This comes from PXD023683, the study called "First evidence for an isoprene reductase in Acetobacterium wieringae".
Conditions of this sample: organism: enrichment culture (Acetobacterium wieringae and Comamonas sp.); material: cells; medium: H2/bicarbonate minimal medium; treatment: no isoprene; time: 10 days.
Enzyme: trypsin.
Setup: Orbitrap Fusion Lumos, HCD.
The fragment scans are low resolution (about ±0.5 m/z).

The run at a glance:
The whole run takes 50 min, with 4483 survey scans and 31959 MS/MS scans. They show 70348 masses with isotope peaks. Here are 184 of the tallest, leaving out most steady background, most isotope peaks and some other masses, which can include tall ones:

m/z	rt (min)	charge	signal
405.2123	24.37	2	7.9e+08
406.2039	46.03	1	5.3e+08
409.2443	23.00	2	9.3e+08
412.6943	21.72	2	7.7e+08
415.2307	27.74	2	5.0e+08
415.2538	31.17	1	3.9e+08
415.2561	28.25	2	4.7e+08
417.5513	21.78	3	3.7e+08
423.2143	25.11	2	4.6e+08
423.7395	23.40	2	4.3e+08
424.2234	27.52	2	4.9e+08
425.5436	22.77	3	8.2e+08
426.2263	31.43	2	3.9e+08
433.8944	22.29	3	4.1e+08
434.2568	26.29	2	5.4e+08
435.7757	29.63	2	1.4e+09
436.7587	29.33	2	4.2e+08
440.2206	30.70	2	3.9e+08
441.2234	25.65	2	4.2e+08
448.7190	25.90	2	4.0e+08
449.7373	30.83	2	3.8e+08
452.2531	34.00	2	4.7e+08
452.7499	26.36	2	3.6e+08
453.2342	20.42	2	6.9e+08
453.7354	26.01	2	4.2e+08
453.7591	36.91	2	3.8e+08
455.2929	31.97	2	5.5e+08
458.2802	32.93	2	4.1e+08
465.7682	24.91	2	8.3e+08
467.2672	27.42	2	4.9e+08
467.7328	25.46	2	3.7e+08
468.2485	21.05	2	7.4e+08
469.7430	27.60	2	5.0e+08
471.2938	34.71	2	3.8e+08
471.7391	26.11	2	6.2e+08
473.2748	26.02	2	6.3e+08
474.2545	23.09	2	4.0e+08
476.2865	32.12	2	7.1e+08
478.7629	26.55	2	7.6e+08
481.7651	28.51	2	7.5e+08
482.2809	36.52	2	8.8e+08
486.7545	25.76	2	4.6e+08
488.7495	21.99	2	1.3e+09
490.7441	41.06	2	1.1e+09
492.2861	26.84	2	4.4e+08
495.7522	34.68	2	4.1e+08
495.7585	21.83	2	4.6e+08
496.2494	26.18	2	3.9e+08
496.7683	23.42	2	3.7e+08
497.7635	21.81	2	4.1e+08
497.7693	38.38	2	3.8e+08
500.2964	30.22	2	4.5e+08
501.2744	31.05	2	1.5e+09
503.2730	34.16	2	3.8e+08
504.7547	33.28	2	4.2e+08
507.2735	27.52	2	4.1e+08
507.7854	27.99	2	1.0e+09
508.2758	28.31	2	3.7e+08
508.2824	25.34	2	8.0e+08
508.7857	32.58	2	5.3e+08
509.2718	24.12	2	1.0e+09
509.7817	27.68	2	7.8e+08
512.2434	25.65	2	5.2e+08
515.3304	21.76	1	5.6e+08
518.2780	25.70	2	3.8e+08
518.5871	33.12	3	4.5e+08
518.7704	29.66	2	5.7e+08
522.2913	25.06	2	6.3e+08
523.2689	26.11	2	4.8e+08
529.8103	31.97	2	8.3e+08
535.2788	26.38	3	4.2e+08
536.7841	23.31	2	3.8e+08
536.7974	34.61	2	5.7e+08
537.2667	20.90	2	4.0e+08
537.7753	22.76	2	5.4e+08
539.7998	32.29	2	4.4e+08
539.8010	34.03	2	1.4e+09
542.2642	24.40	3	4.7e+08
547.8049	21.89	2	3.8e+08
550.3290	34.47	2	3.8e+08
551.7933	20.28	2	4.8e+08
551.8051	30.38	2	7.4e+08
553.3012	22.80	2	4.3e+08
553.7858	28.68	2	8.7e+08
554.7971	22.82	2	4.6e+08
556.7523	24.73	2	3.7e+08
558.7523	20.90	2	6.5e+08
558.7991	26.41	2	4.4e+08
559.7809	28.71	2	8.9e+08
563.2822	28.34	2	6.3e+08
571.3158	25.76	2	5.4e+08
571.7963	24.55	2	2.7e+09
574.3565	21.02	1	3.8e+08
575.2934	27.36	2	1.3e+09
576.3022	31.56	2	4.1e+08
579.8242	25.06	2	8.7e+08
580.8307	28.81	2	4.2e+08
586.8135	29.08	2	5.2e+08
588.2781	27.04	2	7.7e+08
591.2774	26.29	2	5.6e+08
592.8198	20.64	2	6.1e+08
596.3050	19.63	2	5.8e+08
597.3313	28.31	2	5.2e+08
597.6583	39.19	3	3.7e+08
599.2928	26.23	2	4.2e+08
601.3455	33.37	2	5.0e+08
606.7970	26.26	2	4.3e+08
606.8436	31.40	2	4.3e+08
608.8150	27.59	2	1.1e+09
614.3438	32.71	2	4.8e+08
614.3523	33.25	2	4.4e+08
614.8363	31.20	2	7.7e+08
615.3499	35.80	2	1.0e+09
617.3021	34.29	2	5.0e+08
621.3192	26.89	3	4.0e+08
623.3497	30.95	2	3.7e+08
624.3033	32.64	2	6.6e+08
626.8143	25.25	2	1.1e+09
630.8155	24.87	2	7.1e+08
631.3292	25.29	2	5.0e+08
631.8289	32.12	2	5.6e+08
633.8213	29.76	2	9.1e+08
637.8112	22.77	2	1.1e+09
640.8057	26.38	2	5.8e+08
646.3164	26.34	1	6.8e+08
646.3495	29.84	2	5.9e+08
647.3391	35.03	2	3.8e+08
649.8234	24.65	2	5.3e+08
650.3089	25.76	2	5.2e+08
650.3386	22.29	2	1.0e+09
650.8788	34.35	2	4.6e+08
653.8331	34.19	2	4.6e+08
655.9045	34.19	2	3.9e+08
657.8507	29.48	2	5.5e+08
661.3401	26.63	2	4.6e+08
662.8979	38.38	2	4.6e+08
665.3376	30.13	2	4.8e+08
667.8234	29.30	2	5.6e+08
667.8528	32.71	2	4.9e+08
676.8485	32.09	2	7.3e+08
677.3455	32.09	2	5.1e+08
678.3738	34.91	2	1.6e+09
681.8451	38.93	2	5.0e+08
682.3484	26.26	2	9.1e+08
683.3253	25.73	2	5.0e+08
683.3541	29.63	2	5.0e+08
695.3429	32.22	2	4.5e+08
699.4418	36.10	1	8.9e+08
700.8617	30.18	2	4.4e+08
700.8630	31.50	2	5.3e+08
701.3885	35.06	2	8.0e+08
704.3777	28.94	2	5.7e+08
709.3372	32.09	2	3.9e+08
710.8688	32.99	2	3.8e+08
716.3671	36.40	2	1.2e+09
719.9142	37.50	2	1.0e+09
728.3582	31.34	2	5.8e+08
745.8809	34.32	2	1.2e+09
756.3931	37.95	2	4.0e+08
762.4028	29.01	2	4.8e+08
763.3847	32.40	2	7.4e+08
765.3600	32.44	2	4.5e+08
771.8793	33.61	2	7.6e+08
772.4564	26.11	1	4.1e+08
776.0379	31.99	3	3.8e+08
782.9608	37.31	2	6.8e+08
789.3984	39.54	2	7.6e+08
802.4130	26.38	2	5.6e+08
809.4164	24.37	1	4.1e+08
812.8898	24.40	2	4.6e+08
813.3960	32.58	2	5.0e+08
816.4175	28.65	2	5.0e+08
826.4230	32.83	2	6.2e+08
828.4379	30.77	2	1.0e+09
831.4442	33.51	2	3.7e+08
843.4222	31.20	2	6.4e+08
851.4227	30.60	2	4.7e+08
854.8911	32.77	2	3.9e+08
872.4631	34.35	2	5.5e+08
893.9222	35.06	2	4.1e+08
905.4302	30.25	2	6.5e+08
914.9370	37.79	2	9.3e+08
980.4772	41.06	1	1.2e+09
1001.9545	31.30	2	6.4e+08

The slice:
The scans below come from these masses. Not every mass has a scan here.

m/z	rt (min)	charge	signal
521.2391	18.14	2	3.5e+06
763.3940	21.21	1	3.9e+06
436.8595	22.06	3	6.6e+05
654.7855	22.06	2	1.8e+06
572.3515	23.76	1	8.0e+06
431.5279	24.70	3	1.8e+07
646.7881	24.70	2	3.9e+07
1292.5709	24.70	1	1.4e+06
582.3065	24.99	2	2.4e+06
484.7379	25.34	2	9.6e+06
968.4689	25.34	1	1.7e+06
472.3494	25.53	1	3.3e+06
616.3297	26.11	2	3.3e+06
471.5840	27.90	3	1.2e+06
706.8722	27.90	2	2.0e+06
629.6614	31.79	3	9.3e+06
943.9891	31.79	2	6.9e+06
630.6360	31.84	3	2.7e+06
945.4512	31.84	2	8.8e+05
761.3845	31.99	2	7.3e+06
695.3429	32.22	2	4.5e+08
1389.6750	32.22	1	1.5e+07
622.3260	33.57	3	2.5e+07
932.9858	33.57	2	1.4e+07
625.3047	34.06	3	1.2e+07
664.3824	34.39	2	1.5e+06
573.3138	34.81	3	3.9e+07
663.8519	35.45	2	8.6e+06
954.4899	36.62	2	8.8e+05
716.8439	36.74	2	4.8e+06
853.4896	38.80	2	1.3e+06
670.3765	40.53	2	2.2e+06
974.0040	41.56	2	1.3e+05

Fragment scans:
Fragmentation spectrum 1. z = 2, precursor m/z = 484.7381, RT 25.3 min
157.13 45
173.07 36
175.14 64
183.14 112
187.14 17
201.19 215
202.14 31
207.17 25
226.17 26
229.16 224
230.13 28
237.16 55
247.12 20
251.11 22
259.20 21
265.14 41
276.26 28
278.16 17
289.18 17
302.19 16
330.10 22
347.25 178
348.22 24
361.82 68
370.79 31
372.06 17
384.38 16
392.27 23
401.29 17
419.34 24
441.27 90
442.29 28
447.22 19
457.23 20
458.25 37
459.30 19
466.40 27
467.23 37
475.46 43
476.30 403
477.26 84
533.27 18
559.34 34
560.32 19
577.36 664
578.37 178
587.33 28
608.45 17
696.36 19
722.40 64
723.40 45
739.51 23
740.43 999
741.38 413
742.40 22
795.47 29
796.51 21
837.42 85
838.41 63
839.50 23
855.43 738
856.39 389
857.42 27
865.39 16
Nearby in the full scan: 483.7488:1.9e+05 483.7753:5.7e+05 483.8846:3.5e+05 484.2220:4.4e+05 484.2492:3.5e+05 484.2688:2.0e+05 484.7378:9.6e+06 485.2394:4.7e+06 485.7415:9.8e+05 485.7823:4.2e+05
Leading candidate: LDYTEATR (near certain)
Peak assignments: [(740.43, "y6"), (855.43, "y7"), (577.36, "y5"), (741.38, "y6 iso1"), (476.30, "y4"), (856.39, "y7 iso1"), (229.16, "b2"), (201.19, "a2"), (578.37, "y5 iso1"), (347.25, "y3"), (837.42, "y7-H2O"), (477.26, "y4 iso1"), (175.14, "y1"), (722.40, "y6-H2O"), (157.13, "y1-H2O"), (458.25, "y4-H2O"), (559.34, "y5-H2O"), (370.79, "y6++"), (276.26, "y2"), (392.27, "b3"), (259.20, "y2-NH3")]

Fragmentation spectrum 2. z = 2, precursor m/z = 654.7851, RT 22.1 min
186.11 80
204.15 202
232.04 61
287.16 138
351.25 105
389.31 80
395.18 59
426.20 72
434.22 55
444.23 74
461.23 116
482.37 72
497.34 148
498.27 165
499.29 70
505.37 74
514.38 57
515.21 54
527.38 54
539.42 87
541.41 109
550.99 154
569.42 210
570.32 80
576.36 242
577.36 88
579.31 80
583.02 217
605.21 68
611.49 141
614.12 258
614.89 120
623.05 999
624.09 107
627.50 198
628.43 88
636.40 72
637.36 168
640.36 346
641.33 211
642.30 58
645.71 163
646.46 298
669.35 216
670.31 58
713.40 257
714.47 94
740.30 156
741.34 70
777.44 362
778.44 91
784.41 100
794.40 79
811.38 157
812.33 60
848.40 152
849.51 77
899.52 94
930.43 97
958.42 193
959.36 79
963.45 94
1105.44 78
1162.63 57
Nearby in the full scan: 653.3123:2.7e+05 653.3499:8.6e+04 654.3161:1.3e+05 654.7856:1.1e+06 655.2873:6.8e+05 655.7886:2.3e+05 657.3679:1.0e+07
Leading candidate: SGSNDAHAAFM[Oxidation]GK (near certain)
Peak assignments: [(777.44, "y7"), (640.36, "y6"), (583.02, "y11++"), (669.35, "b7"), (569.42, "y5"), (204.15, "y2 or a3"), (958.42, "b10"), (498.27, "y4"), (645.71, "precursor-H2O++"), (811.38, "b9"), (740.30, "b8"), (848.40, "y8"), (611.49, "y12++"), (461.23, "b5"), (351.25, "y3"), (930.43, "a10"), (963.45, "y9"), (778.44, "y7 iso1"), (539.42, "y10++"), (186.11, "y2-H2O"), (570.32, "y5 iso1"), (389.31, "y7++"), (959.36, "b10 iso1"), (794.40, "b9-NH3"), (1105.44, "b11"), (849.51, "y8 iso1"), (444.23, "b5-NH3"), (482.37, "y9++"), (741.34, "b8 iso1"), (499.29, "y4 iso1"), (232.04, "b3"), (812.33, "b9 iso1"), (670.31, "b7 iso1"), (1162.63, "b12")]

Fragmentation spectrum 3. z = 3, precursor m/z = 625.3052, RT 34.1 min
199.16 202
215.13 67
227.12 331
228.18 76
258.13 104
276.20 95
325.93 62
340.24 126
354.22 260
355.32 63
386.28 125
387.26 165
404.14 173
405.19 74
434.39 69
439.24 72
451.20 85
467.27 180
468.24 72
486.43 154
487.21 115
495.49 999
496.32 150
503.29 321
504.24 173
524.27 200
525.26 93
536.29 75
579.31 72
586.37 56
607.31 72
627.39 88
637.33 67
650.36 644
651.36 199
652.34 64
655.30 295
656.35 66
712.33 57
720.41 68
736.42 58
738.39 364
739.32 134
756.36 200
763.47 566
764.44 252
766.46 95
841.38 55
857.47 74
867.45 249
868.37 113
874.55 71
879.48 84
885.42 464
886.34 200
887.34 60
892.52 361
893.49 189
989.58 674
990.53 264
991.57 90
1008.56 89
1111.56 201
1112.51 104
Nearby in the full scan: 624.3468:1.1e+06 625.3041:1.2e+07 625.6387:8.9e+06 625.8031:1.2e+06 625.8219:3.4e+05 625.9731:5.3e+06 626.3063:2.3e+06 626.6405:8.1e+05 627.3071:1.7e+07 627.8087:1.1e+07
Leading candidate: TDHLGMTEPELFVQEK (near certain)
Peak assignments: [(495.49, "y8++"), (989.58, "y8"), (650.36, "y5"), (763.47, "y6"), (885.42, "b8"), (738.39, "b7-H2O"), (892.52, "y7"), (503.29, "y4"), (655.30, "b6"), (990.53, "y8 iso1"), (354.22, "b3"), (764.44, "y6 iso1"), (867.45, "b8-H2O"), (199.16, "b2-H2O"), (1111.56, "b10"), (524.27, "b5"), (756.36, "b7"), (886.34, "b8 iso1"), (651.36, "y5 iso1"), (893.49, "y7 iso1"), (467.27, "b4"), (404.14, "y3"), (387.26, "y3-NH3"), (739.32, "b7-H2O iso1"), (386.28, "y3-H2O"), (868.37, "b8-H2O iso1"), (258.13, "y2-H2O"), (1112.51, "b10 iso1"), (276.20, "y2"), (525.26, "b5 iso1"), (439.24, "a4"), (468.24, "b4 iso1"), (874.55, "y7-H2O"), (434.39, "b8-H2O++"), (637.33, "b6-H2O"), (656.35, "b6 iso1"), (355.32, "b3 iso1"), (325.93, "y5++")]

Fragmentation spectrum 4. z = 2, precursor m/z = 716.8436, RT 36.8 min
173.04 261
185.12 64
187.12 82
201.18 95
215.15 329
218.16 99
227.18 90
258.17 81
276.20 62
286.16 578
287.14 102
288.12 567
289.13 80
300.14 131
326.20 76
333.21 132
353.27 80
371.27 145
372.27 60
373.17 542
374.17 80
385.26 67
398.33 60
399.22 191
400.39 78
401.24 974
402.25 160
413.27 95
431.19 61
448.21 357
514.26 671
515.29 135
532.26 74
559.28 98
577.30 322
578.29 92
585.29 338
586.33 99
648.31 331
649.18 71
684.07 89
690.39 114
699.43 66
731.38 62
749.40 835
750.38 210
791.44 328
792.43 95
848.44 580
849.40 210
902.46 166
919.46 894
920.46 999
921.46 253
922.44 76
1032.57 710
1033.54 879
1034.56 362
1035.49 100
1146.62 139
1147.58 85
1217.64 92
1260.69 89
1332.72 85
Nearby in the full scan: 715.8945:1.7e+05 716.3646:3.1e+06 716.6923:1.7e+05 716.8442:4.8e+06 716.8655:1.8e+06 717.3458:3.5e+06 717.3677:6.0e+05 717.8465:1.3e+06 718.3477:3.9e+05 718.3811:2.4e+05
Leading candidate: [Carbamyl]-EDILAVTAEDDAK (very likely)
Peak assignments: [(401.24, "b3"), (919.46, "y9"), (749.40, "y7"), (1032.57, "y10"), (514.26, "b4"), (848.44, "y8"), (288.12, "b2"), (373.17, "a3"), (448.21, "y4"), (585.29, "b5"), (648.31, "y6"), (577.30, "y5"), (173.04, "b1"), (849.40, "y8 iso1"), (750.38, "y7 iso1"), (902.46, "y9-NH3"), (402.25, "b3 iso1"), (515.29, "b4 iso1"), (333.21, "y3"), (586.33, "b5 iso1"), (218.16, "y2"), (559.28, "y5-H2O"), (201.18, "y2-NH3"), (578.29, "y5 iso1"), (1260.69, "y12"), (649.18, "y6 iso1"), (731.38, "y7-H2O"), (431.19, "y4-NH3")]

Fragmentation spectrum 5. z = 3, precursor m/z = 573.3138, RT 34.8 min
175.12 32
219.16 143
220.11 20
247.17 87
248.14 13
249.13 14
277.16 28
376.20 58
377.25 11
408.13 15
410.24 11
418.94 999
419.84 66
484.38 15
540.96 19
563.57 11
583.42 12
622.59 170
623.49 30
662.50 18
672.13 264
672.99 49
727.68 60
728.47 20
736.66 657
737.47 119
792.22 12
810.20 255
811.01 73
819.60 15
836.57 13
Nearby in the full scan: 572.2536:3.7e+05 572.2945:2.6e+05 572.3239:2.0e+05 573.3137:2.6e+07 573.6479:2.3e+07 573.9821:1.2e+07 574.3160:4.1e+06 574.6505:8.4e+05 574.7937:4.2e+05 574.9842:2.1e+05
Leading candidate: VFEVYEDPRVPLVR (near certain)
Peak assignments: [(418.94, "y7++"), (736.66, "y12++"), (672.13, "y11++"), (810.20, "y13++"), (622.59, "y10++"), (219.16, "a2"), (247.17, "b2"), (727.68, "y12-H2O++"), (376.20, "b3"), (175.12, "y1"), (836.57, "y7"), (377.25, "b3 iso1")]

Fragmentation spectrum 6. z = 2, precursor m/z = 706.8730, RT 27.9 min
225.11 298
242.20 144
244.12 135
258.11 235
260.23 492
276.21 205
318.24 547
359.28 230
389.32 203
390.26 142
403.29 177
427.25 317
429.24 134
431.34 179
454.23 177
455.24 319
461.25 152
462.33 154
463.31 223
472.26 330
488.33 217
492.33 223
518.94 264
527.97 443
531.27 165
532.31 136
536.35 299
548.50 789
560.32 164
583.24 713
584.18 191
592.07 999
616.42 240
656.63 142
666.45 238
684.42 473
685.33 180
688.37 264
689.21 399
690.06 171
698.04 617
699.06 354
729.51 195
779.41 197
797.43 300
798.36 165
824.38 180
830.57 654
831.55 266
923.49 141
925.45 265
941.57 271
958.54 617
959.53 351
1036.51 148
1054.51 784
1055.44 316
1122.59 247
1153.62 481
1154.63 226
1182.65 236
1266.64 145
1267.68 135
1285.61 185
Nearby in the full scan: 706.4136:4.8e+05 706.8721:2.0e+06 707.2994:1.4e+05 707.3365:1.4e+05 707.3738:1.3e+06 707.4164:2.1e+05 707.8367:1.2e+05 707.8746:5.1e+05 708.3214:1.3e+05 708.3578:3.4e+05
Leading candidate: TESHQTIQEVLK (near certain)
Peak assignments: [(592.07, "y10++"), (548.50, "y9++"), (1054.51, "b9"), (583.24, "b5"), (830.57, "y7"), (698.04, "precursor-H2O++"), (958.54, "y8"), (318.24, "b3"), (260.23, "y2"), (1153.62, "b10"), (684.42, "b6"), (527.97, "b9++"), (959.53, "y8 iso1"), (455.24, "b4"), (427.25, "a4"), (1055.44, "b9 iso1"), (797.43, "b7"), (941.57, "y8-NH3"), (831.55, "y7 iso1"), (925.45, "b8"), (616.42, "y5"), (1182.65, "y10"), (359.28, "y3"), (1154.63, "b10 iso1"), (463.31, "b8++"), (488.33, "y4"), (779.41, "b7-H2O"), (729.51, "y6"), (584.18, "b5 iso1"), (685.33, "b6 iso1"), (798.36, "b7 iso1"), (1036.51, "b9-H2O"), (1266.64, "b11"), (242.20, "y2-H2O"), (656.63, "y11++"), (1267.68, "b11 iso1")]

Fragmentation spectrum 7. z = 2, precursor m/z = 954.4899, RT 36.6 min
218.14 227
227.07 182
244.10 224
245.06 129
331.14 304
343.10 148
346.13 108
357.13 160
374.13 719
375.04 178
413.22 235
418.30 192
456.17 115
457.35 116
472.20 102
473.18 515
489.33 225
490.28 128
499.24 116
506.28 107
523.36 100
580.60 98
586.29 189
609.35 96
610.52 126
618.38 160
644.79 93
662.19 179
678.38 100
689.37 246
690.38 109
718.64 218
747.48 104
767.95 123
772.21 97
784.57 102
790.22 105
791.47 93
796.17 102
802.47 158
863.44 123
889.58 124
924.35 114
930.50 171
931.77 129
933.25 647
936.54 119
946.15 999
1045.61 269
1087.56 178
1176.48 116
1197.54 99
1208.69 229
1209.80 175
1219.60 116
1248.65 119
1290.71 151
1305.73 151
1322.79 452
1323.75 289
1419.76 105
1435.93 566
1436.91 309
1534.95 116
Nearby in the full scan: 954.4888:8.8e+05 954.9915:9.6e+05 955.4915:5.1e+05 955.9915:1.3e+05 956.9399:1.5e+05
Leading candidate: [Carbamyl]-SNEVLNYDKIAEASLAK (very likely)
Peak assignments: [(374.13, "b3"), (1435.93, "y13"), (473.18, "b4"), (1322.79, "y12"), (1436.91, "y13 iso1"), (331.14, "y3"), (1323.75, "y12 iso1"), (1045.61, "y10"), (689.37, "y7"), (1208.69, "y11"), (218.14, "y2"), (489.33, "y5"), (718.64, "y13++"), (418.30, "y4"), (586.29, "b5"), (227.07, "b2-H2O"), (375.04, "b3 iso1"), (1209.80, "y11 iso1"), (930.50, "y9"), (357.13, "b3-NH3"), (618.38, "y6"), (802.47, "y8"), (1290.71, "b11"), (245.06, "b2"), (889.58, "y16++"), (767.95, "y14++"), (863.44, "b7"), (1219.60, "b10"), (1534.95, "y14"), (456.17, "b4-NH3"), (690.38, "y7 iso1"), (346.13, "a3"), (1419.76, "b12"), (523.36, "y10++")]

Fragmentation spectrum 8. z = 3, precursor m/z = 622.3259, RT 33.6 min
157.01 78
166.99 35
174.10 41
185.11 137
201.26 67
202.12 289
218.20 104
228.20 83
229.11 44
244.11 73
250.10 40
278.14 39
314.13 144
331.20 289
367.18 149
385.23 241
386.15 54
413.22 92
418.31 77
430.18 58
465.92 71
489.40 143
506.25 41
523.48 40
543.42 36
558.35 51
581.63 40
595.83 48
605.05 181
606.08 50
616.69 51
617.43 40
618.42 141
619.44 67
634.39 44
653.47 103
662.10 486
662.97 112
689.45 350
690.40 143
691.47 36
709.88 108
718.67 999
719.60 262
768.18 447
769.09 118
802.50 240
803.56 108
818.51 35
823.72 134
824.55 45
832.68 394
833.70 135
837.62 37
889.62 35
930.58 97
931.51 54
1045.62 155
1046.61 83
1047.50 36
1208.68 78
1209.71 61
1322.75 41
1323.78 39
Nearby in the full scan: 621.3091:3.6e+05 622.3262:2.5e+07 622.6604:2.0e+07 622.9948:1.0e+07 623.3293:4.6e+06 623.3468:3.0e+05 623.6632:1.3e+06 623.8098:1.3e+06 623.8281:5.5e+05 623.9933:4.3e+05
Against scan 7, this peptide measures about 43.01 Da lighter. The peaks in common include scan 7's y7, y8, y9, y10, y11, y12, y13++ and y16++. Shifted by that mass: scan 7's b2 to 202.12, b4 to 430.18, b5 to 543.42.
Leading candidate: SNEVLNYDKIAEASLAK (near certain)
Peak assignments: [(718.67, "y13++"), (662.10, "y12++"), (768.18, "y14++ or b14++"), (832.68, "y15++"), (689.45, "y7"), (331.20, "b3 or y3"), (202.12, "b2"), (802.50, "y8"), (605.05, "y11++"), (1045.62, "y10"), (314.13, "b3-NH3"), (690.40, "y7 iso1"), (489.40, "y5"), (618.42, "y6"), (185.11, "b2-NH3"), (803.56, "y8 iso1"), (709.88, "y13-NH3++ or y13-H2O++"), (218.20, "y2"), (930.58, "y9"), (413.22, "b4-NH3"), (1046.61, "y10 iso1"), (1208.68, "y11"), (418.31, "y4"), (465.92, "y9++"), (619.44, "y6 iso1"), (1209.71, "y11 iso1"), (430.18, "b4"), (931.51, "y9 iso1"), (595.83, "y11-H2O++"), (174.10, "a2"), (1322.75, "y12"), (1323.78, "y12 iso1"), (543.42, "b5"), (889.62, "y16++")]

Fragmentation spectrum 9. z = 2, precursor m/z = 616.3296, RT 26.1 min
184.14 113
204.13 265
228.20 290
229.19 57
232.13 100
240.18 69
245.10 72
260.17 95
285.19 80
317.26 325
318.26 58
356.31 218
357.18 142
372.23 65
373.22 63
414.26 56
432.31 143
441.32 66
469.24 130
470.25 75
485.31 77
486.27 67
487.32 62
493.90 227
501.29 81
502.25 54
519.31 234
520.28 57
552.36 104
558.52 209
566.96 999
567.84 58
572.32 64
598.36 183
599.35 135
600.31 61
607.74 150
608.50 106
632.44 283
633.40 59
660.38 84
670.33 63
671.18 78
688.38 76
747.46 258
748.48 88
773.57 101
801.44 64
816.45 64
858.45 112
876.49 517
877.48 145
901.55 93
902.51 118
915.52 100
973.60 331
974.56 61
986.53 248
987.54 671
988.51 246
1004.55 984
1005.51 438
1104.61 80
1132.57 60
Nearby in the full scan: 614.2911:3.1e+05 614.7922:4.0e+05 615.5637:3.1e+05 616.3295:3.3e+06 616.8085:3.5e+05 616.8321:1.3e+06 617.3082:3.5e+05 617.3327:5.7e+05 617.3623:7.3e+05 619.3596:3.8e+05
Leading candidate: VKQEDLSDLGK (near certain)
Peak assignments: [(566.96, "y10++"), (1004.55, "y9"), (987.54, "y9-NH3"), (876.49, "y8"), (1005.51, "y9 iso1"), (317.26, "y3"), (228.20, "b2"), (632.44, "y6"), (204.13, "y2"), (747.46, "y7"), (986.53, "y9-H2O"), (988.51, "y9-NH3 iso1"), (519.31, "y5"), (356.31, "b3"), (877.48, "y8 iso1"), (432.31, "y4"), (858.45, "y8-H2O"), (915.52, "b8"), (260.17, "y5++"), (748.48, "y7 iso1"), (501.29, "y5-H2O"), (485.31, "b4"), (572.32, "a5"), (600.31, "b5"), (1132.57, "y10"), (633.40, "y6 iso1"), (520.28, "y5 iso1"), (414.26, "y4-H2O")]

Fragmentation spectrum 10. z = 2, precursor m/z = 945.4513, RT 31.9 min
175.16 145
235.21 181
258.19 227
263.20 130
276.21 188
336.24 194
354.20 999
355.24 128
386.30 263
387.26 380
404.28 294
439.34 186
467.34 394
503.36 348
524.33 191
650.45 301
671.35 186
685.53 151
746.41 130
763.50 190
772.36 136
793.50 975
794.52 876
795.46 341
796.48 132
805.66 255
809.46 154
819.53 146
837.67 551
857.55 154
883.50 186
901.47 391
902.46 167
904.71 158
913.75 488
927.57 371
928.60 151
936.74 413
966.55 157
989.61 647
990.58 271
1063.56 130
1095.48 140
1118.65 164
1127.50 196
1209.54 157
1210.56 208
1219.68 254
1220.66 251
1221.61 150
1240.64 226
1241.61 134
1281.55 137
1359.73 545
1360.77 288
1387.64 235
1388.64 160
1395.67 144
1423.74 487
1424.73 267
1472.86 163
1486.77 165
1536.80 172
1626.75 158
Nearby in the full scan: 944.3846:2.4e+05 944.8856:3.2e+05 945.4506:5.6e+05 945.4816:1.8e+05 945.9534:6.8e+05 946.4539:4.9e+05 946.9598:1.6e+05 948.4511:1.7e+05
Against scan 3, this peptide measures about 15.99 Da heavier. Shared peaks include scan 3's b4, b5, y2, y3, y4, y5, y6 and y8. Shifted by that mass: scan 3's b6 to 671.35, b7 to 772.36, b8 to 901.47, b10 to 1127.50.
Leading candidate: TDHLGM[Oxidation]TEPELFVQEK (near certain)
Peak assignments: [(354.20, "b3"), (989.61, "y8"), (837.67, "y14++"), (1423.74, "y12"), (936.74, "precursor-H2O++"), (467.34, "b4"), (901.47, "b8"), (387.26, "y3-NH3"), (503.36, "y4"), (650.45, "y5"), (404.28, "y3"), (990.58, "y8 iso1"), (1424.73, "y12 iso1"), (386.30, "y3-H2O"), (1219.68, "y10"), (1387.64, "b12"), (258.19, "y2-H2O"), (1240.64, "b11"), (1127.50, "b10"), (336.24, "b3-H2O"), (524.33, "b5"), (763.50, "y6"), (276.21, "y2"), (671.35, "b6"), (439.34, "a4"), (883.50, "b8-H2O"), (1536.80, "y13"), (902.46, "b8 iso1"), (1486.77, "b13"), (1118.65, "y9"), (1388.64, "b12 iso1"), (772.36, "b7"), (1241.61, "b11 iso1"), (746.41, "y6-NH3"), (355.24, "b3 iso1")]

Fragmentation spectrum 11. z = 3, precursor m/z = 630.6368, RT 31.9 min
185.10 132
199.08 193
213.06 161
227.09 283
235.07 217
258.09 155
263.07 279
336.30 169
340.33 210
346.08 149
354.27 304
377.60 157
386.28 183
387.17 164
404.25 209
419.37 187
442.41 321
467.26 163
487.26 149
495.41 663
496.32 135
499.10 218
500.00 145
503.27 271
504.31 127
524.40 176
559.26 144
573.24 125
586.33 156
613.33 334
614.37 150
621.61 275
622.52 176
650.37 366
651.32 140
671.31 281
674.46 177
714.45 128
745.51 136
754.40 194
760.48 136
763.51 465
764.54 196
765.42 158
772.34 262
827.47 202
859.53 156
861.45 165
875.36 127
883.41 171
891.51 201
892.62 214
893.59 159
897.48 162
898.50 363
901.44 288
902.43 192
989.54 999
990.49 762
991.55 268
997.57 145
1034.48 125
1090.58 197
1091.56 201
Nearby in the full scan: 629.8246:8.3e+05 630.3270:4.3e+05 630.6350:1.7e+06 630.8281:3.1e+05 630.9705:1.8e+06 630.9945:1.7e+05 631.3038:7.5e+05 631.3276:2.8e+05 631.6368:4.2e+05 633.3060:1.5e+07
The same neutral mass as scan 10, in a different charge state and at about the same time. Recurring here: that scan's b6, b7, b8, y3, y4, y5, y6 and y8.
Leading candidate: TDHLGM[Oxidation]TEPELFVQEK (near certain)
Peak assignments: [(989.54, "y8"), (990.49, "y8 iso1"), (495.41, "y8++"), (763.51, "y6"), (650.37, "y5"), (442.41, "b8-H2O++"), (354.27, "b3"), (901.44, "b8"), (671.31, "b6"), (503.27, "y4"), (772.34, "b7"), (892.62, "y7"), (404.25, "y3"), (764.54, "y6 iso1"), (199.08, "b2-H2O"), (902.43, "b8 iso1"), (386.28, "y3-H2O"), (524.40, "b5"), (883.41, "b8-H2O"), (467.26, "b4"), (651.32, "y5 iso1")]

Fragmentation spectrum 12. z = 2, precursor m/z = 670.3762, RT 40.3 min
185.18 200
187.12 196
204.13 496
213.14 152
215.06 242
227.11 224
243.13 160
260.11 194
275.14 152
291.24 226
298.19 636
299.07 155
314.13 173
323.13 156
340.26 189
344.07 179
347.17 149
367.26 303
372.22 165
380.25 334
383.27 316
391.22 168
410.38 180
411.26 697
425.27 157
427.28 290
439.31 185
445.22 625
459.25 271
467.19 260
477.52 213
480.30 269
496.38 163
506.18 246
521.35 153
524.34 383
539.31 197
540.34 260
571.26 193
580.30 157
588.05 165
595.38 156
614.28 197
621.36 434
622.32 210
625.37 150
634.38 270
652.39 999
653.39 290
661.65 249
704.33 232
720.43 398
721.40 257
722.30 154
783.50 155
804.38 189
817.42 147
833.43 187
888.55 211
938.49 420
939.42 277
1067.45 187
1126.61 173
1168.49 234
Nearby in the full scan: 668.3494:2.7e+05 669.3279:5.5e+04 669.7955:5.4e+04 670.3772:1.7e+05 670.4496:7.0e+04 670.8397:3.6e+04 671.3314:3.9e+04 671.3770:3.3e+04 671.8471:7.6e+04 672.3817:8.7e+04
Leading candidate: unidentified

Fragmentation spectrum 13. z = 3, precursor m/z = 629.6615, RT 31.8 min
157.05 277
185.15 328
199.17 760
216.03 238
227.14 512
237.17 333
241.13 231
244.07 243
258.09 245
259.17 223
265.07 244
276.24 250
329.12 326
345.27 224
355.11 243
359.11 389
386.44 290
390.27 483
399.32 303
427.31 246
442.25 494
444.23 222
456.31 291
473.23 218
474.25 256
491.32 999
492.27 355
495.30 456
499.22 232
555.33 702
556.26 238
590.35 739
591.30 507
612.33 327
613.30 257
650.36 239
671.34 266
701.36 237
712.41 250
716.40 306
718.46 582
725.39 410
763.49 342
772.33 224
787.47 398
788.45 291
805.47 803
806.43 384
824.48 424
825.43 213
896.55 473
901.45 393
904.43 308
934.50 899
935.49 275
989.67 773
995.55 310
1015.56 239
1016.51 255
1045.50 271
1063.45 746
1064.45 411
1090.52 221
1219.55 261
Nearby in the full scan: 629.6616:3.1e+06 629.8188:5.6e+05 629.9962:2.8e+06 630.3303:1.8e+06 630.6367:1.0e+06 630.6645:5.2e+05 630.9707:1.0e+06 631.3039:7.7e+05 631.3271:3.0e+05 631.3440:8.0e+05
Leading candidate: IIAEQLGVEESQVTNEK (near certain)
Peak assignments: [(491.32, "y4"), (934.50, "y8"), (805.47, "y7"), (199.17, "a2"), (1063.45, "y9"), (590.35, "y5"), (555.33, "b5"), (718.46, "y6"), (227.14, "b2"), (390.27, "y3"), (824.48, "b8"), (1064.45, "y9 iso1"), (725.39, "b7"), (492.27, "y4 iso1"), (935.49, "y8 iso1"), (1045.50, "y9-H2O"), (1219.55, "y11"), (474.25, "y4-NH3"), (276.24, "y2"), (427.31, "b4"), (258.09, "y2-H2O"), (650.36, "b6-H2O"), (556.26, "b5 iso1"), (701.36, "y6-NH3"), (473.23, "y4-H2O"), (825.43, "b8 iso1")]

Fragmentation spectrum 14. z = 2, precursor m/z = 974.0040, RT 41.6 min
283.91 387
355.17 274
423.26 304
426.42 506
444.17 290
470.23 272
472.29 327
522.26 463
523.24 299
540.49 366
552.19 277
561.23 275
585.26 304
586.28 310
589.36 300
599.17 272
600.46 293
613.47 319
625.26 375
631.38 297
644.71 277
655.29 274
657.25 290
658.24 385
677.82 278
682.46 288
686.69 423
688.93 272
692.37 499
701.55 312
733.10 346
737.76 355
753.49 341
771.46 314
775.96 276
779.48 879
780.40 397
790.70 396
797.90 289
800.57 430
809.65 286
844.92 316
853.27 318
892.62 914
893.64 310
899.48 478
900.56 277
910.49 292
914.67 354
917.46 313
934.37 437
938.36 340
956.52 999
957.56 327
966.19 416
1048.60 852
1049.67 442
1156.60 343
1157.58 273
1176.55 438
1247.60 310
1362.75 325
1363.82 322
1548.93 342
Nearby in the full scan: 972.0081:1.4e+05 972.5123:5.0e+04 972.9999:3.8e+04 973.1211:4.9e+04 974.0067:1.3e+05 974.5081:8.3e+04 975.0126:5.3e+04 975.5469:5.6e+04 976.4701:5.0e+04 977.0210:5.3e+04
Leading candidate: LGIDGEDAQGVISGIDFLK (near certain)
Peak assignments: [(956.52, "b10"), (892.62, "y8"), (779.48, "y7"), (1048.60, "y10"), (692.37, "y6"), (899.48, "b9"), (522.26, "y4"), (1049.67, "y10 iso1"), (1176.55, "y11"), (780.40, "y7 iso1"), (1548.93, "y15"), (957.56, "b10 iso1"), (1362.75, "y13"), (1363.82, "y13 iso1"), (771.46, "b8"), (917.46, "y18++"), (1247.60, "y12"), (893.64, "y8 iso1"), (585.26, "b6"), (900.56, "b9 iso1")]

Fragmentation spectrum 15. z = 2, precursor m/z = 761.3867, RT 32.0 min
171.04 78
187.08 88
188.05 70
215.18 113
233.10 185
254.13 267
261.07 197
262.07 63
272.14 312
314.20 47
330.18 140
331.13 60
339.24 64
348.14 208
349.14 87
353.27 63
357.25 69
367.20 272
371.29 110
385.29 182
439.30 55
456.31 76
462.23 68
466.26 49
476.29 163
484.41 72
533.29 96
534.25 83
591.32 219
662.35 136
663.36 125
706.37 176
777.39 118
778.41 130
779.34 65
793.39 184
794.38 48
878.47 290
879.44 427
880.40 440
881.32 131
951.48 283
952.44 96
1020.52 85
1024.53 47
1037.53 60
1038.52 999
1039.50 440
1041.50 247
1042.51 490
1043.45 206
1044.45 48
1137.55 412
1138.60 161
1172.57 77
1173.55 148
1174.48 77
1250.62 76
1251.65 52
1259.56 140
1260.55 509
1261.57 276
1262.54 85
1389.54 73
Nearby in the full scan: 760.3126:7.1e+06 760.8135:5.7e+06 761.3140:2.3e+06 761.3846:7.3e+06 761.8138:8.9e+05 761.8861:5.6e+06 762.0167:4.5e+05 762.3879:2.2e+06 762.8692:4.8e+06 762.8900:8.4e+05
Leading candidate: GITLVSASSN[Deamidated]DSELK (near certain)
Peak assignments: [(1038.52, "y10"), (880.40, "y8"), (1039.50, "y10 iso1"), (1137.55, "y11"), (272.14, "b3"), (951.48, "y9"), (367.20, "b4-H2O"), (254.13, "b3-H2O"), (591.32, "y5"), (793.39, "y7"), (385.29, "b4"), (706.37, "y6"), (476.29, "y4"), (1138.60, "y11 iso1"), (881.32, "y8 iso1"), (371.29, "y3-H2O"), (952.44, "y9 iso1"), (1020.52, "y10-H2O"), (171.04, "b2"), (1250.62, "y12"), (456.31, "a5"), (484.41, "b5"), (357.25, "a4"), (1251.65, "y12 iso1"), (466.26, "b5-H2O"), (794.38, "y7 iso1")]

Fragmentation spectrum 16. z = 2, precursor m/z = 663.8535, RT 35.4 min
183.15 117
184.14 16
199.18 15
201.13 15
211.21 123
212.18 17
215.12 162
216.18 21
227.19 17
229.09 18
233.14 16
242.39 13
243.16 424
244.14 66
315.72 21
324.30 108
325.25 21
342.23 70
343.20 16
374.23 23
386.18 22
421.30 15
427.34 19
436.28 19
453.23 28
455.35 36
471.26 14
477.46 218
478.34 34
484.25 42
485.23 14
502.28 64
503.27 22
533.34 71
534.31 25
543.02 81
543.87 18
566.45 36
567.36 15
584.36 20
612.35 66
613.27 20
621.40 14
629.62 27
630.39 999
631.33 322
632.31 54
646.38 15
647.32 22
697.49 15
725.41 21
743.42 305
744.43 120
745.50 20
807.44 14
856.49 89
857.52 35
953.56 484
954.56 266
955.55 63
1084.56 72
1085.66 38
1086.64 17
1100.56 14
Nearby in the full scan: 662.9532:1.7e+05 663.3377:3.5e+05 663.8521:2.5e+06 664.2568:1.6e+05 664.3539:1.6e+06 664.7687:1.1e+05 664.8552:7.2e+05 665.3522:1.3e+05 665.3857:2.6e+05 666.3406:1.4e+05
Leading candidate: LEMPILPPSSDK (near certain)
Peak assignments: [(630.39, "y6"), (953.56, "y9"), (243.16, "b2"), (631.33, "y6 iso1"), (743.42, "y7"), (954.56, "y9 iso1"), (477.46, "y9++"), (215.12, "a2"), (744.43, "y7 iso1"), (856.49, "y8"), (543.02, "y10++"), (1084.56, "y10"), (533.34, "y5"), (612.35, "y6-H2O"), (1085.66, "y10 iso1"), (566.45, "b5-H2O"), (857.52, "y8 iso1"), (453.23, "b4-H2O"), (534.31, "y5 iso1"), (374.23, "b3"), (315.72, "y6++"), (725.41, "y7-H2O"), (567.36, "b5-H2O iso1")]

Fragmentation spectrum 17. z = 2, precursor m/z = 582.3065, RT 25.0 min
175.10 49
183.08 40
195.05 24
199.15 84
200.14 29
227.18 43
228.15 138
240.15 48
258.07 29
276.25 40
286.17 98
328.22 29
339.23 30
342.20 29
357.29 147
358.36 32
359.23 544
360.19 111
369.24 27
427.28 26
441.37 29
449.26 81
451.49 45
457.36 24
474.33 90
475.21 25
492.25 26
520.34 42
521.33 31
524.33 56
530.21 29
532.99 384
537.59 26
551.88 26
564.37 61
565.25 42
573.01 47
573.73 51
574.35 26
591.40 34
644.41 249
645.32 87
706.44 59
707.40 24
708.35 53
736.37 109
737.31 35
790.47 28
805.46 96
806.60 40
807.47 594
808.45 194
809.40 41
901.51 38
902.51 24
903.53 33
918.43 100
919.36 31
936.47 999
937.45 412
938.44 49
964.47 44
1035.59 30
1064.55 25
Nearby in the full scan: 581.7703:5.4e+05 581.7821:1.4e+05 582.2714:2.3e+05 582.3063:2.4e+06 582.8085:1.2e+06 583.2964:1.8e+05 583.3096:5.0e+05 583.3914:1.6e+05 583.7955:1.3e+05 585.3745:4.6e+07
Leading candidate: VKEYGIDPSR (near certain)
Peak assignments: [(936.47, "y8"), (807.47, "y7"), (359.23, "y3"), (937.45, "y8 iso1"), (532.99, "y9++"), (644.41, "y6"), (808.45, "y7 iso1"), (357.29, "b3"), (228.15, "b2"), (360.19, "y3 iso1"), (918.43, "y8-H2O"), (805.46, "b7"), (474.33, "y4"), (645.32, "y6 iso1"), (175.10, "y1"), (520.34, "b4"), (806.60, "b7 iso1"), (358.36, "b3 iso1"), (339.23, "b3-H2O"), (342.20, "y3-NH3"), (790.47, "y7-NH3"), (492.25, "a4"), (475.21, "y4 iso1"), (1064.55, "y9"), (902.51, "b8")]

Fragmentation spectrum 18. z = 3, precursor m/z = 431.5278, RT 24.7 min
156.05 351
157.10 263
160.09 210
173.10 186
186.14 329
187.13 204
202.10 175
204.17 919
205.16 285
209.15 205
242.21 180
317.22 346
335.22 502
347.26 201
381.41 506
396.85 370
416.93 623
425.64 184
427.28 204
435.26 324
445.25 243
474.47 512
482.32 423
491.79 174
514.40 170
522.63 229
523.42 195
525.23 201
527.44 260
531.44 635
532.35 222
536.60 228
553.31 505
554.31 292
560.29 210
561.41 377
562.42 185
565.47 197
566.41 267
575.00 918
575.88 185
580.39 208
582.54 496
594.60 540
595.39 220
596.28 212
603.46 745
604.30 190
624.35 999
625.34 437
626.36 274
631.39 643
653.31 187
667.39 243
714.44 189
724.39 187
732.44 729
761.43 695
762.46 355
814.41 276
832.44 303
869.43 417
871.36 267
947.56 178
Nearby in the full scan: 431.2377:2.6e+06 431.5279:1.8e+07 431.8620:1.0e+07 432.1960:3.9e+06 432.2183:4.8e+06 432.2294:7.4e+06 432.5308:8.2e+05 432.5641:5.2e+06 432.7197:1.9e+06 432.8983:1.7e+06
Compared with scan 2, the neutral mass is about 15.99 Da lighter. Moved by the same mass: that scan's y3 to 335.22, y4 to 482.32, y5 to 553.31, y6 to 624.35, y7 to 761.43.
Leading candidate: SGSNDAHAAFMGK (near certain)
Peak assignments: [(624.35, "y6"), (204.17, "y2"), (575.00, "y11++"), (603.46, "y12++"), (761.43, "y7"), (531.44, "y10++"), (416.93, "y8++"), (474.47, "y9++"), (381.41, "y7++"), (553.31, "y5"), (335.22, "y3"), (625.34, "y6 iso1"), (482.32, "y4"), (762.46, "y7 iso1"), (317.22, "y3-H2O"), (186.14, "y2-H2O"), (832.44, "y8"), (425.64, "precursor-H2O+++"), (947.56, "y9")]

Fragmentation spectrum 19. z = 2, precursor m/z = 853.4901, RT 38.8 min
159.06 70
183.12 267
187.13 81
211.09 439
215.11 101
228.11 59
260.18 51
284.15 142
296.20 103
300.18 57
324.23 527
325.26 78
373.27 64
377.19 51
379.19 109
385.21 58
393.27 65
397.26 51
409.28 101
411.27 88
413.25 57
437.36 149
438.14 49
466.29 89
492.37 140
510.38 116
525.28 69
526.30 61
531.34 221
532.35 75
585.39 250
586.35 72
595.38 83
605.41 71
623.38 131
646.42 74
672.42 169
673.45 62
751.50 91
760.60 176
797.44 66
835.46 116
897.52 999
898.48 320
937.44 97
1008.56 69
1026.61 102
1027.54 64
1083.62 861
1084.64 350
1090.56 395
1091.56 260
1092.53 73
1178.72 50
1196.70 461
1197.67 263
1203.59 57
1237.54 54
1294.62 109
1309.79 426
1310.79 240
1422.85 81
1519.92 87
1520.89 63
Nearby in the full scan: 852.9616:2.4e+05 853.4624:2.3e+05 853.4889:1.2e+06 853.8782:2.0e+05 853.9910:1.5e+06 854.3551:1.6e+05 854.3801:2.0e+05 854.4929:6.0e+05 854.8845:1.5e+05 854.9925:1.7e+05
Leading candidate: SVPILLGEPQSPDLLK (near certain)
Peak assignments: [(897.52, "y8"), (1083.62, "y10"), (1196.70, "y11"), (1309.79, "y12"), (1084.64, "y10 iso1"), (898.48, "y8 iso1"), (1197.67, "y11 iso1"), (585.39, "y5"), (1310.79, "y12 iso1"), (760.60, "y14++"), (672.42, "y6"), (284.15, "b3"), (492.37, "b5-H2O"), (623.38, "b6"), (510.38, "b5"), (379.19, "b4-H2O"), (1026.61, "y9"), (751.50, "y14-H2O++"), (1519.92, "y14"), (595.38, "a6"), (1422.85, "y13"), (187.13, "b2"), (646.42, "y12-H2O++"), (586.35, "y5 iso1"), (605.41, "b6-H2O"), (159.06, "a2"), (1008.56, "y9-H2O"), (1027.54, "y9 iso1"), (373.27, "y3"), (1520.89, "y14 iso1"), (673.45, "y6 iso1"), (397.26, "b4"), (260.18, "y2"), (1178.72, "y11-H2O")]

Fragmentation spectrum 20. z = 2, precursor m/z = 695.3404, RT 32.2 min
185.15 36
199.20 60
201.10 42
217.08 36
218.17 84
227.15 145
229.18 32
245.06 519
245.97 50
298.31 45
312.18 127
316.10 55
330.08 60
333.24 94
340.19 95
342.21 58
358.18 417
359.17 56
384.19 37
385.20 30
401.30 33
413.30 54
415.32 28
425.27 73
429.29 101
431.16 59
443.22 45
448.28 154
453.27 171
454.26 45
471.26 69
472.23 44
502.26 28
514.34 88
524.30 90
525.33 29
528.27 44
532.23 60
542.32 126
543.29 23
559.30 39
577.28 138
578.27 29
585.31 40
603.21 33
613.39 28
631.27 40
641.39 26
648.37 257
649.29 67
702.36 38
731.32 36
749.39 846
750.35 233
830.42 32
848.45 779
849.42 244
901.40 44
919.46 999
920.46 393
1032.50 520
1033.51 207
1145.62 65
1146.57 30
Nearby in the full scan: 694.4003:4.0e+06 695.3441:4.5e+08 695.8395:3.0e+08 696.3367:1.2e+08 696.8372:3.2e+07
Compared with scan 4, this peptide measures about 43.01 Da lighter. Shared peaks include scan 4's y3, y4, y5, y6, y7, y8, y9 and y10. Moved by the same mass: scan 4's b2 to 245.06, b3 to 358.18, b4 to 471.26, b5 to 542.32.
Leading candidate: EDILAVTAEDDAK (near certain)
Peak assignments: [(919.46, "y9"), (749.39, "y7"), (848.45, "y8"), (1032.50, "y10"), (245.06, "b2"), (358.18, "b3"), (920.46, "y9 iso1"), (648.37, "y6"), (849.42, "y8 iso1"), (750.35, "y7 iso1"), (1033.51, "y10 iso1"), (453.27, "b4-H2O"), (448.28, "y4"), (227.15, "b2-H2O"), (577.28, "y5"), (542.32, "b5"), (340.19, "b3-H2O"), (333.24, "y3"), (524.30, "b5-H2O"), (514.34, "a5"), (218.17, "y2"), (471.26, "b4"), (649.29, "y6 iso1"), (1145.62, "y11"), (431.16, "y4-NH3"), (359.17, "b3 iso1"), (443.22, "a4"), (901.40, "y9-H2O"), (201.10, "y2-NH3"), (631.27, "y6-NH3"), (559.30, "y5-H2O"), (217.08, "a2"), (731.32, "y7-H2O"), (830.42, "y8-H2O"), (1146.57, "y11 iso1"), (578.27, "y5 iso1"), (613.39, "a6"), (641.39, "b6"), (543.29, "b5 iso1")]

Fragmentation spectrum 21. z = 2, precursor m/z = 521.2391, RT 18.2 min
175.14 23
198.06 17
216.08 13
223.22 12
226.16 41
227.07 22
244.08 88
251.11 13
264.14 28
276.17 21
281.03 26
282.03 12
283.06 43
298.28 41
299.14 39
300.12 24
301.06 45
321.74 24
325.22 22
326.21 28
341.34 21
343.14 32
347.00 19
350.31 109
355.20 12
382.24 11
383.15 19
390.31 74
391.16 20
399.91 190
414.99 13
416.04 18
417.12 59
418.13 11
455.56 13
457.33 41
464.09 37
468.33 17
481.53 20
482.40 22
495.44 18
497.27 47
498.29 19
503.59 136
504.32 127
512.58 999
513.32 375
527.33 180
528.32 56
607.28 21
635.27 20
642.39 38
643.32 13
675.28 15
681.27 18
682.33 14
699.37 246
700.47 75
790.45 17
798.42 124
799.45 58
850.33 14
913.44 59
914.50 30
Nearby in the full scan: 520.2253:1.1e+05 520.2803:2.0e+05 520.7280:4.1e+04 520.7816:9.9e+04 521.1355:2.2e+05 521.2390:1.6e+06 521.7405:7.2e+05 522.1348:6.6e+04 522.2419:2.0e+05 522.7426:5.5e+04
Leading candidate: QDVGDHNTR (near certain)
Peak assignments: [(512.58, "precursor-H2O++"), (699.37, "y6"), (399.91, "y7++"), (527.33, "y4"), (798.42, "y7"), (350.31, "y6++"), (244.08, "b2"), (700.47, "y6 iso1"), (390.31, "y3"), (913.44, "y8"), (799.45, "y7 iso1"), (528.32, "y4 iso1"), (497.27, "b5-H2O"), (457.33, "y8++"), (226.16, "b2-H2O"), (642.39, "y5"), (343.14, "b3"), (914.50, "y8 iso1"), (326.21, "b3-NH3"), (264.14, "y4++"), (321.74, "y5++"), (175.14, "y1"), (325.22, "b3-H2O"), (276.17, "y2"), (635.27, "b6-NH3"), (391.16, "y3 iso1"), (643.32, "y5 iso1")]

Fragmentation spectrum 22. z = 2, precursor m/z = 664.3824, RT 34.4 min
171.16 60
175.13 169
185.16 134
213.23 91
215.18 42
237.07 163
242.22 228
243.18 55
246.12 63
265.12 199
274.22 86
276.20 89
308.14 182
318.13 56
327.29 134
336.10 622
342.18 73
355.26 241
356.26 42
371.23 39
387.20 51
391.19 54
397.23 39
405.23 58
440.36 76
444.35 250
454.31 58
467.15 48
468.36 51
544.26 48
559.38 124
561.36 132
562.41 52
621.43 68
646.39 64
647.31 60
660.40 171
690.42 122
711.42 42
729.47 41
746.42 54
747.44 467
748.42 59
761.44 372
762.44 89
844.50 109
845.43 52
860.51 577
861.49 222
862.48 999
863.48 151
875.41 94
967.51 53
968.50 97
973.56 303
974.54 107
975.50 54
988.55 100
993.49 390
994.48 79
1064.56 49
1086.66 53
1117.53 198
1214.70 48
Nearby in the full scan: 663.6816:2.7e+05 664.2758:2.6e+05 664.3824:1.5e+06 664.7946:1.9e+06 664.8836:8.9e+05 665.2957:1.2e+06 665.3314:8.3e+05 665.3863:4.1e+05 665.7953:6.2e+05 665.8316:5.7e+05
Leading candidate: IGALIVAEGVETR (near certain)
Peak assignments: [(860.51, "y8"), (761.44, "y7"), (973.56, "y9"), (355.26, "b4"), (242.22, "b3"), (861.49, "y8 iso1"), (175.13, "y1"), (327.29, "a4"), (561.36, "y5"), (690.42, "y6"), (974.54, "y9 iso1"), (762.44, "y7 iso1"), (276.20, "y2"), (440.36, "a5"), (621.43, "b7-NH3"), (171.16, "b2"), (405.23, "y3"), (1086.66, "y10"), (562.41, "y5 iso1"), (387.20, "y3-H2O"), (468.36, "b5"), (1214.70, "y12"), (356.26, "b4 iso1")]

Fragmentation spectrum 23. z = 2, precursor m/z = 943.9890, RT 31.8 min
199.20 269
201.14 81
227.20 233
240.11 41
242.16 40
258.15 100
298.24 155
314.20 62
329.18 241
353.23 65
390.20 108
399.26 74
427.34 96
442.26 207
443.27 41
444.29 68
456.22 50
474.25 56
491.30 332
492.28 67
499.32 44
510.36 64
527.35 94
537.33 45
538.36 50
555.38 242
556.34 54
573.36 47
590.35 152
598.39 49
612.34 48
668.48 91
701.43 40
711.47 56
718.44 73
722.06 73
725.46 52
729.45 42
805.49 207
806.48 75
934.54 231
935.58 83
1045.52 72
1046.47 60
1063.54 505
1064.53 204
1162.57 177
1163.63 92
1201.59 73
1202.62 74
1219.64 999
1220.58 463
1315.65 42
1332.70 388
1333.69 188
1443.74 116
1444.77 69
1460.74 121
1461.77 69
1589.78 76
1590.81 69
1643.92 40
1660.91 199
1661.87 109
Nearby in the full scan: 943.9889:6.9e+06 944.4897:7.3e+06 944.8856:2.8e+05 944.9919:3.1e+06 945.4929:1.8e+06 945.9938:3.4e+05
Same neutral mass as scan 13, in a different charge state and at about the same time. Recurring here: that scan's y3, y4, y5, y6, y7, y8, y9 and y11.
Leading candidate: IIAEQLGVEESQVTNEK (near certain)
Peak assignments: [(1219.64, "y11"), (1063.54, "y9"), (1220.58, "y11 iso1"), (1332.70, "y12"), (491.30, "y4"), (199.20, "a2"), (555.38, "b5"), (227.20, "b2"), (934.54, "y8"), (805.49, "y7"), (1064.53, "y9 iso1"), (1660.91, "y15"), (1333.69, "y12 iso1"), (1162.57, "y10"), (298.24, "b3"), (590.35, "y5"), (1460.74, "y13"), (1443.74, "y13-NH3"), (1661.87, "y15 iso1"), (390.20, "y3"), (258.15, "y2-H2O"), (427.34, "b4"), (527.35, "a5"), (1163.63, "y10 iso1"), (668.48, "b6"), (1589.78, "y14"), (1202.62, "y11-NH3"), (399.26, "a4"), (1201.59, "y11-H2O"), (718.44, "y6"), (722.06, "y13-H2O++"), (1045.52, "y9-H2O"), (1461.77, "y13 iso1"), (1590.81, "y14 iso1"), (1444.77, "y13-NH3 iso1"), (492.28, "y4 iso1"), (474.25, "y4-NH3"), (556.34, "b5 iso1"), (725.46, "b7"), (538.36, "b5-NH3"), (573.36, "y5-NH3"), (537.33, "b5-H2O"), (1315.65, "y12-NH3"), (1643.92, "y15-NH3"), (701.43, "y6-NH3")]

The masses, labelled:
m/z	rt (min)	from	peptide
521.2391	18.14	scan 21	QDVGDHNTR
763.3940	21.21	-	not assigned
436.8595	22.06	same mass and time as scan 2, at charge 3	SGSNDAHAAFM[Oxidation]GK
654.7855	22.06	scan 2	SGSNDAHAAFM[Oxidation]GK
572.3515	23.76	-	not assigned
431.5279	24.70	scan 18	SGSNDAHAAFMGK
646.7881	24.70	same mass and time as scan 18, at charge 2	SGSNDAHAAFMGK
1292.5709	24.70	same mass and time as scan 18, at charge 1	SGSNDAHAAFMGK
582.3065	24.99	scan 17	VKEYGIDPSR
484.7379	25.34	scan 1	LDYTEATR
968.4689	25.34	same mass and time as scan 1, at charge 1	LDYTEATR
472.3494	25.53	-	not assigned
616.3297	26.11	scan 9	VKQEDLSDLGK
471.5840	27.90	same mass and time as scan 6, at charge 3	TESHQTIQEVLK
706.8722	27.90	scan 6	TESHQTIQEVLK
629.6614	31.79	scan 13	IIAEQLGVEESQVTNEK
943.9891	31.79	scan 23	IIAEQLGVEESQVTNEK
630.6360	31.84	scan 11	TDHLGM[Oxidation]TEPELFVQEK
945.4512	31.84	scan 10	TDHLGM[Oxidation]TEPELFVQEK
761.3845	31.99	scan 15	GITLVSASSN[Deamidated]DSELK
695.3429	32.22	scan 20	EDILAVTAEDDAK
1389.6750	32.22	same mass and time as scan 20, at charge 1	EDILAVTAEDDAK
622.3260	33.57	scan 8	SNEVLNYDKIAEASLAK
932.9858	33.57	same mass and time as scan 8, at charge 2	SNEVLNYDKIAEASLAK
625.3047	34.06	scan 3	TDHLGMTEPELFVQEK
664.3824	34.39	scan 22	IGALIVAEGVETR
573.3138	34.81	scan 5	VFEVYEDPRVPLVR
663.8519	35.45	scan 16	LEMPILPPSSDK
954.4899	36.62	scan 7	[Carbamyl]-SNEVLNYDKIAEASLAK
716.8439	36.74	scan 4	[Carbamyl]-EDILAVTAEDDAK
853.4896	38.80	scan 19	SVPILLGEPQSPDLLK
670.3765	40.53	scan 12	not assigned
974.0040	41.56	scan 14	LGIDGEDAQGVISGIDFLK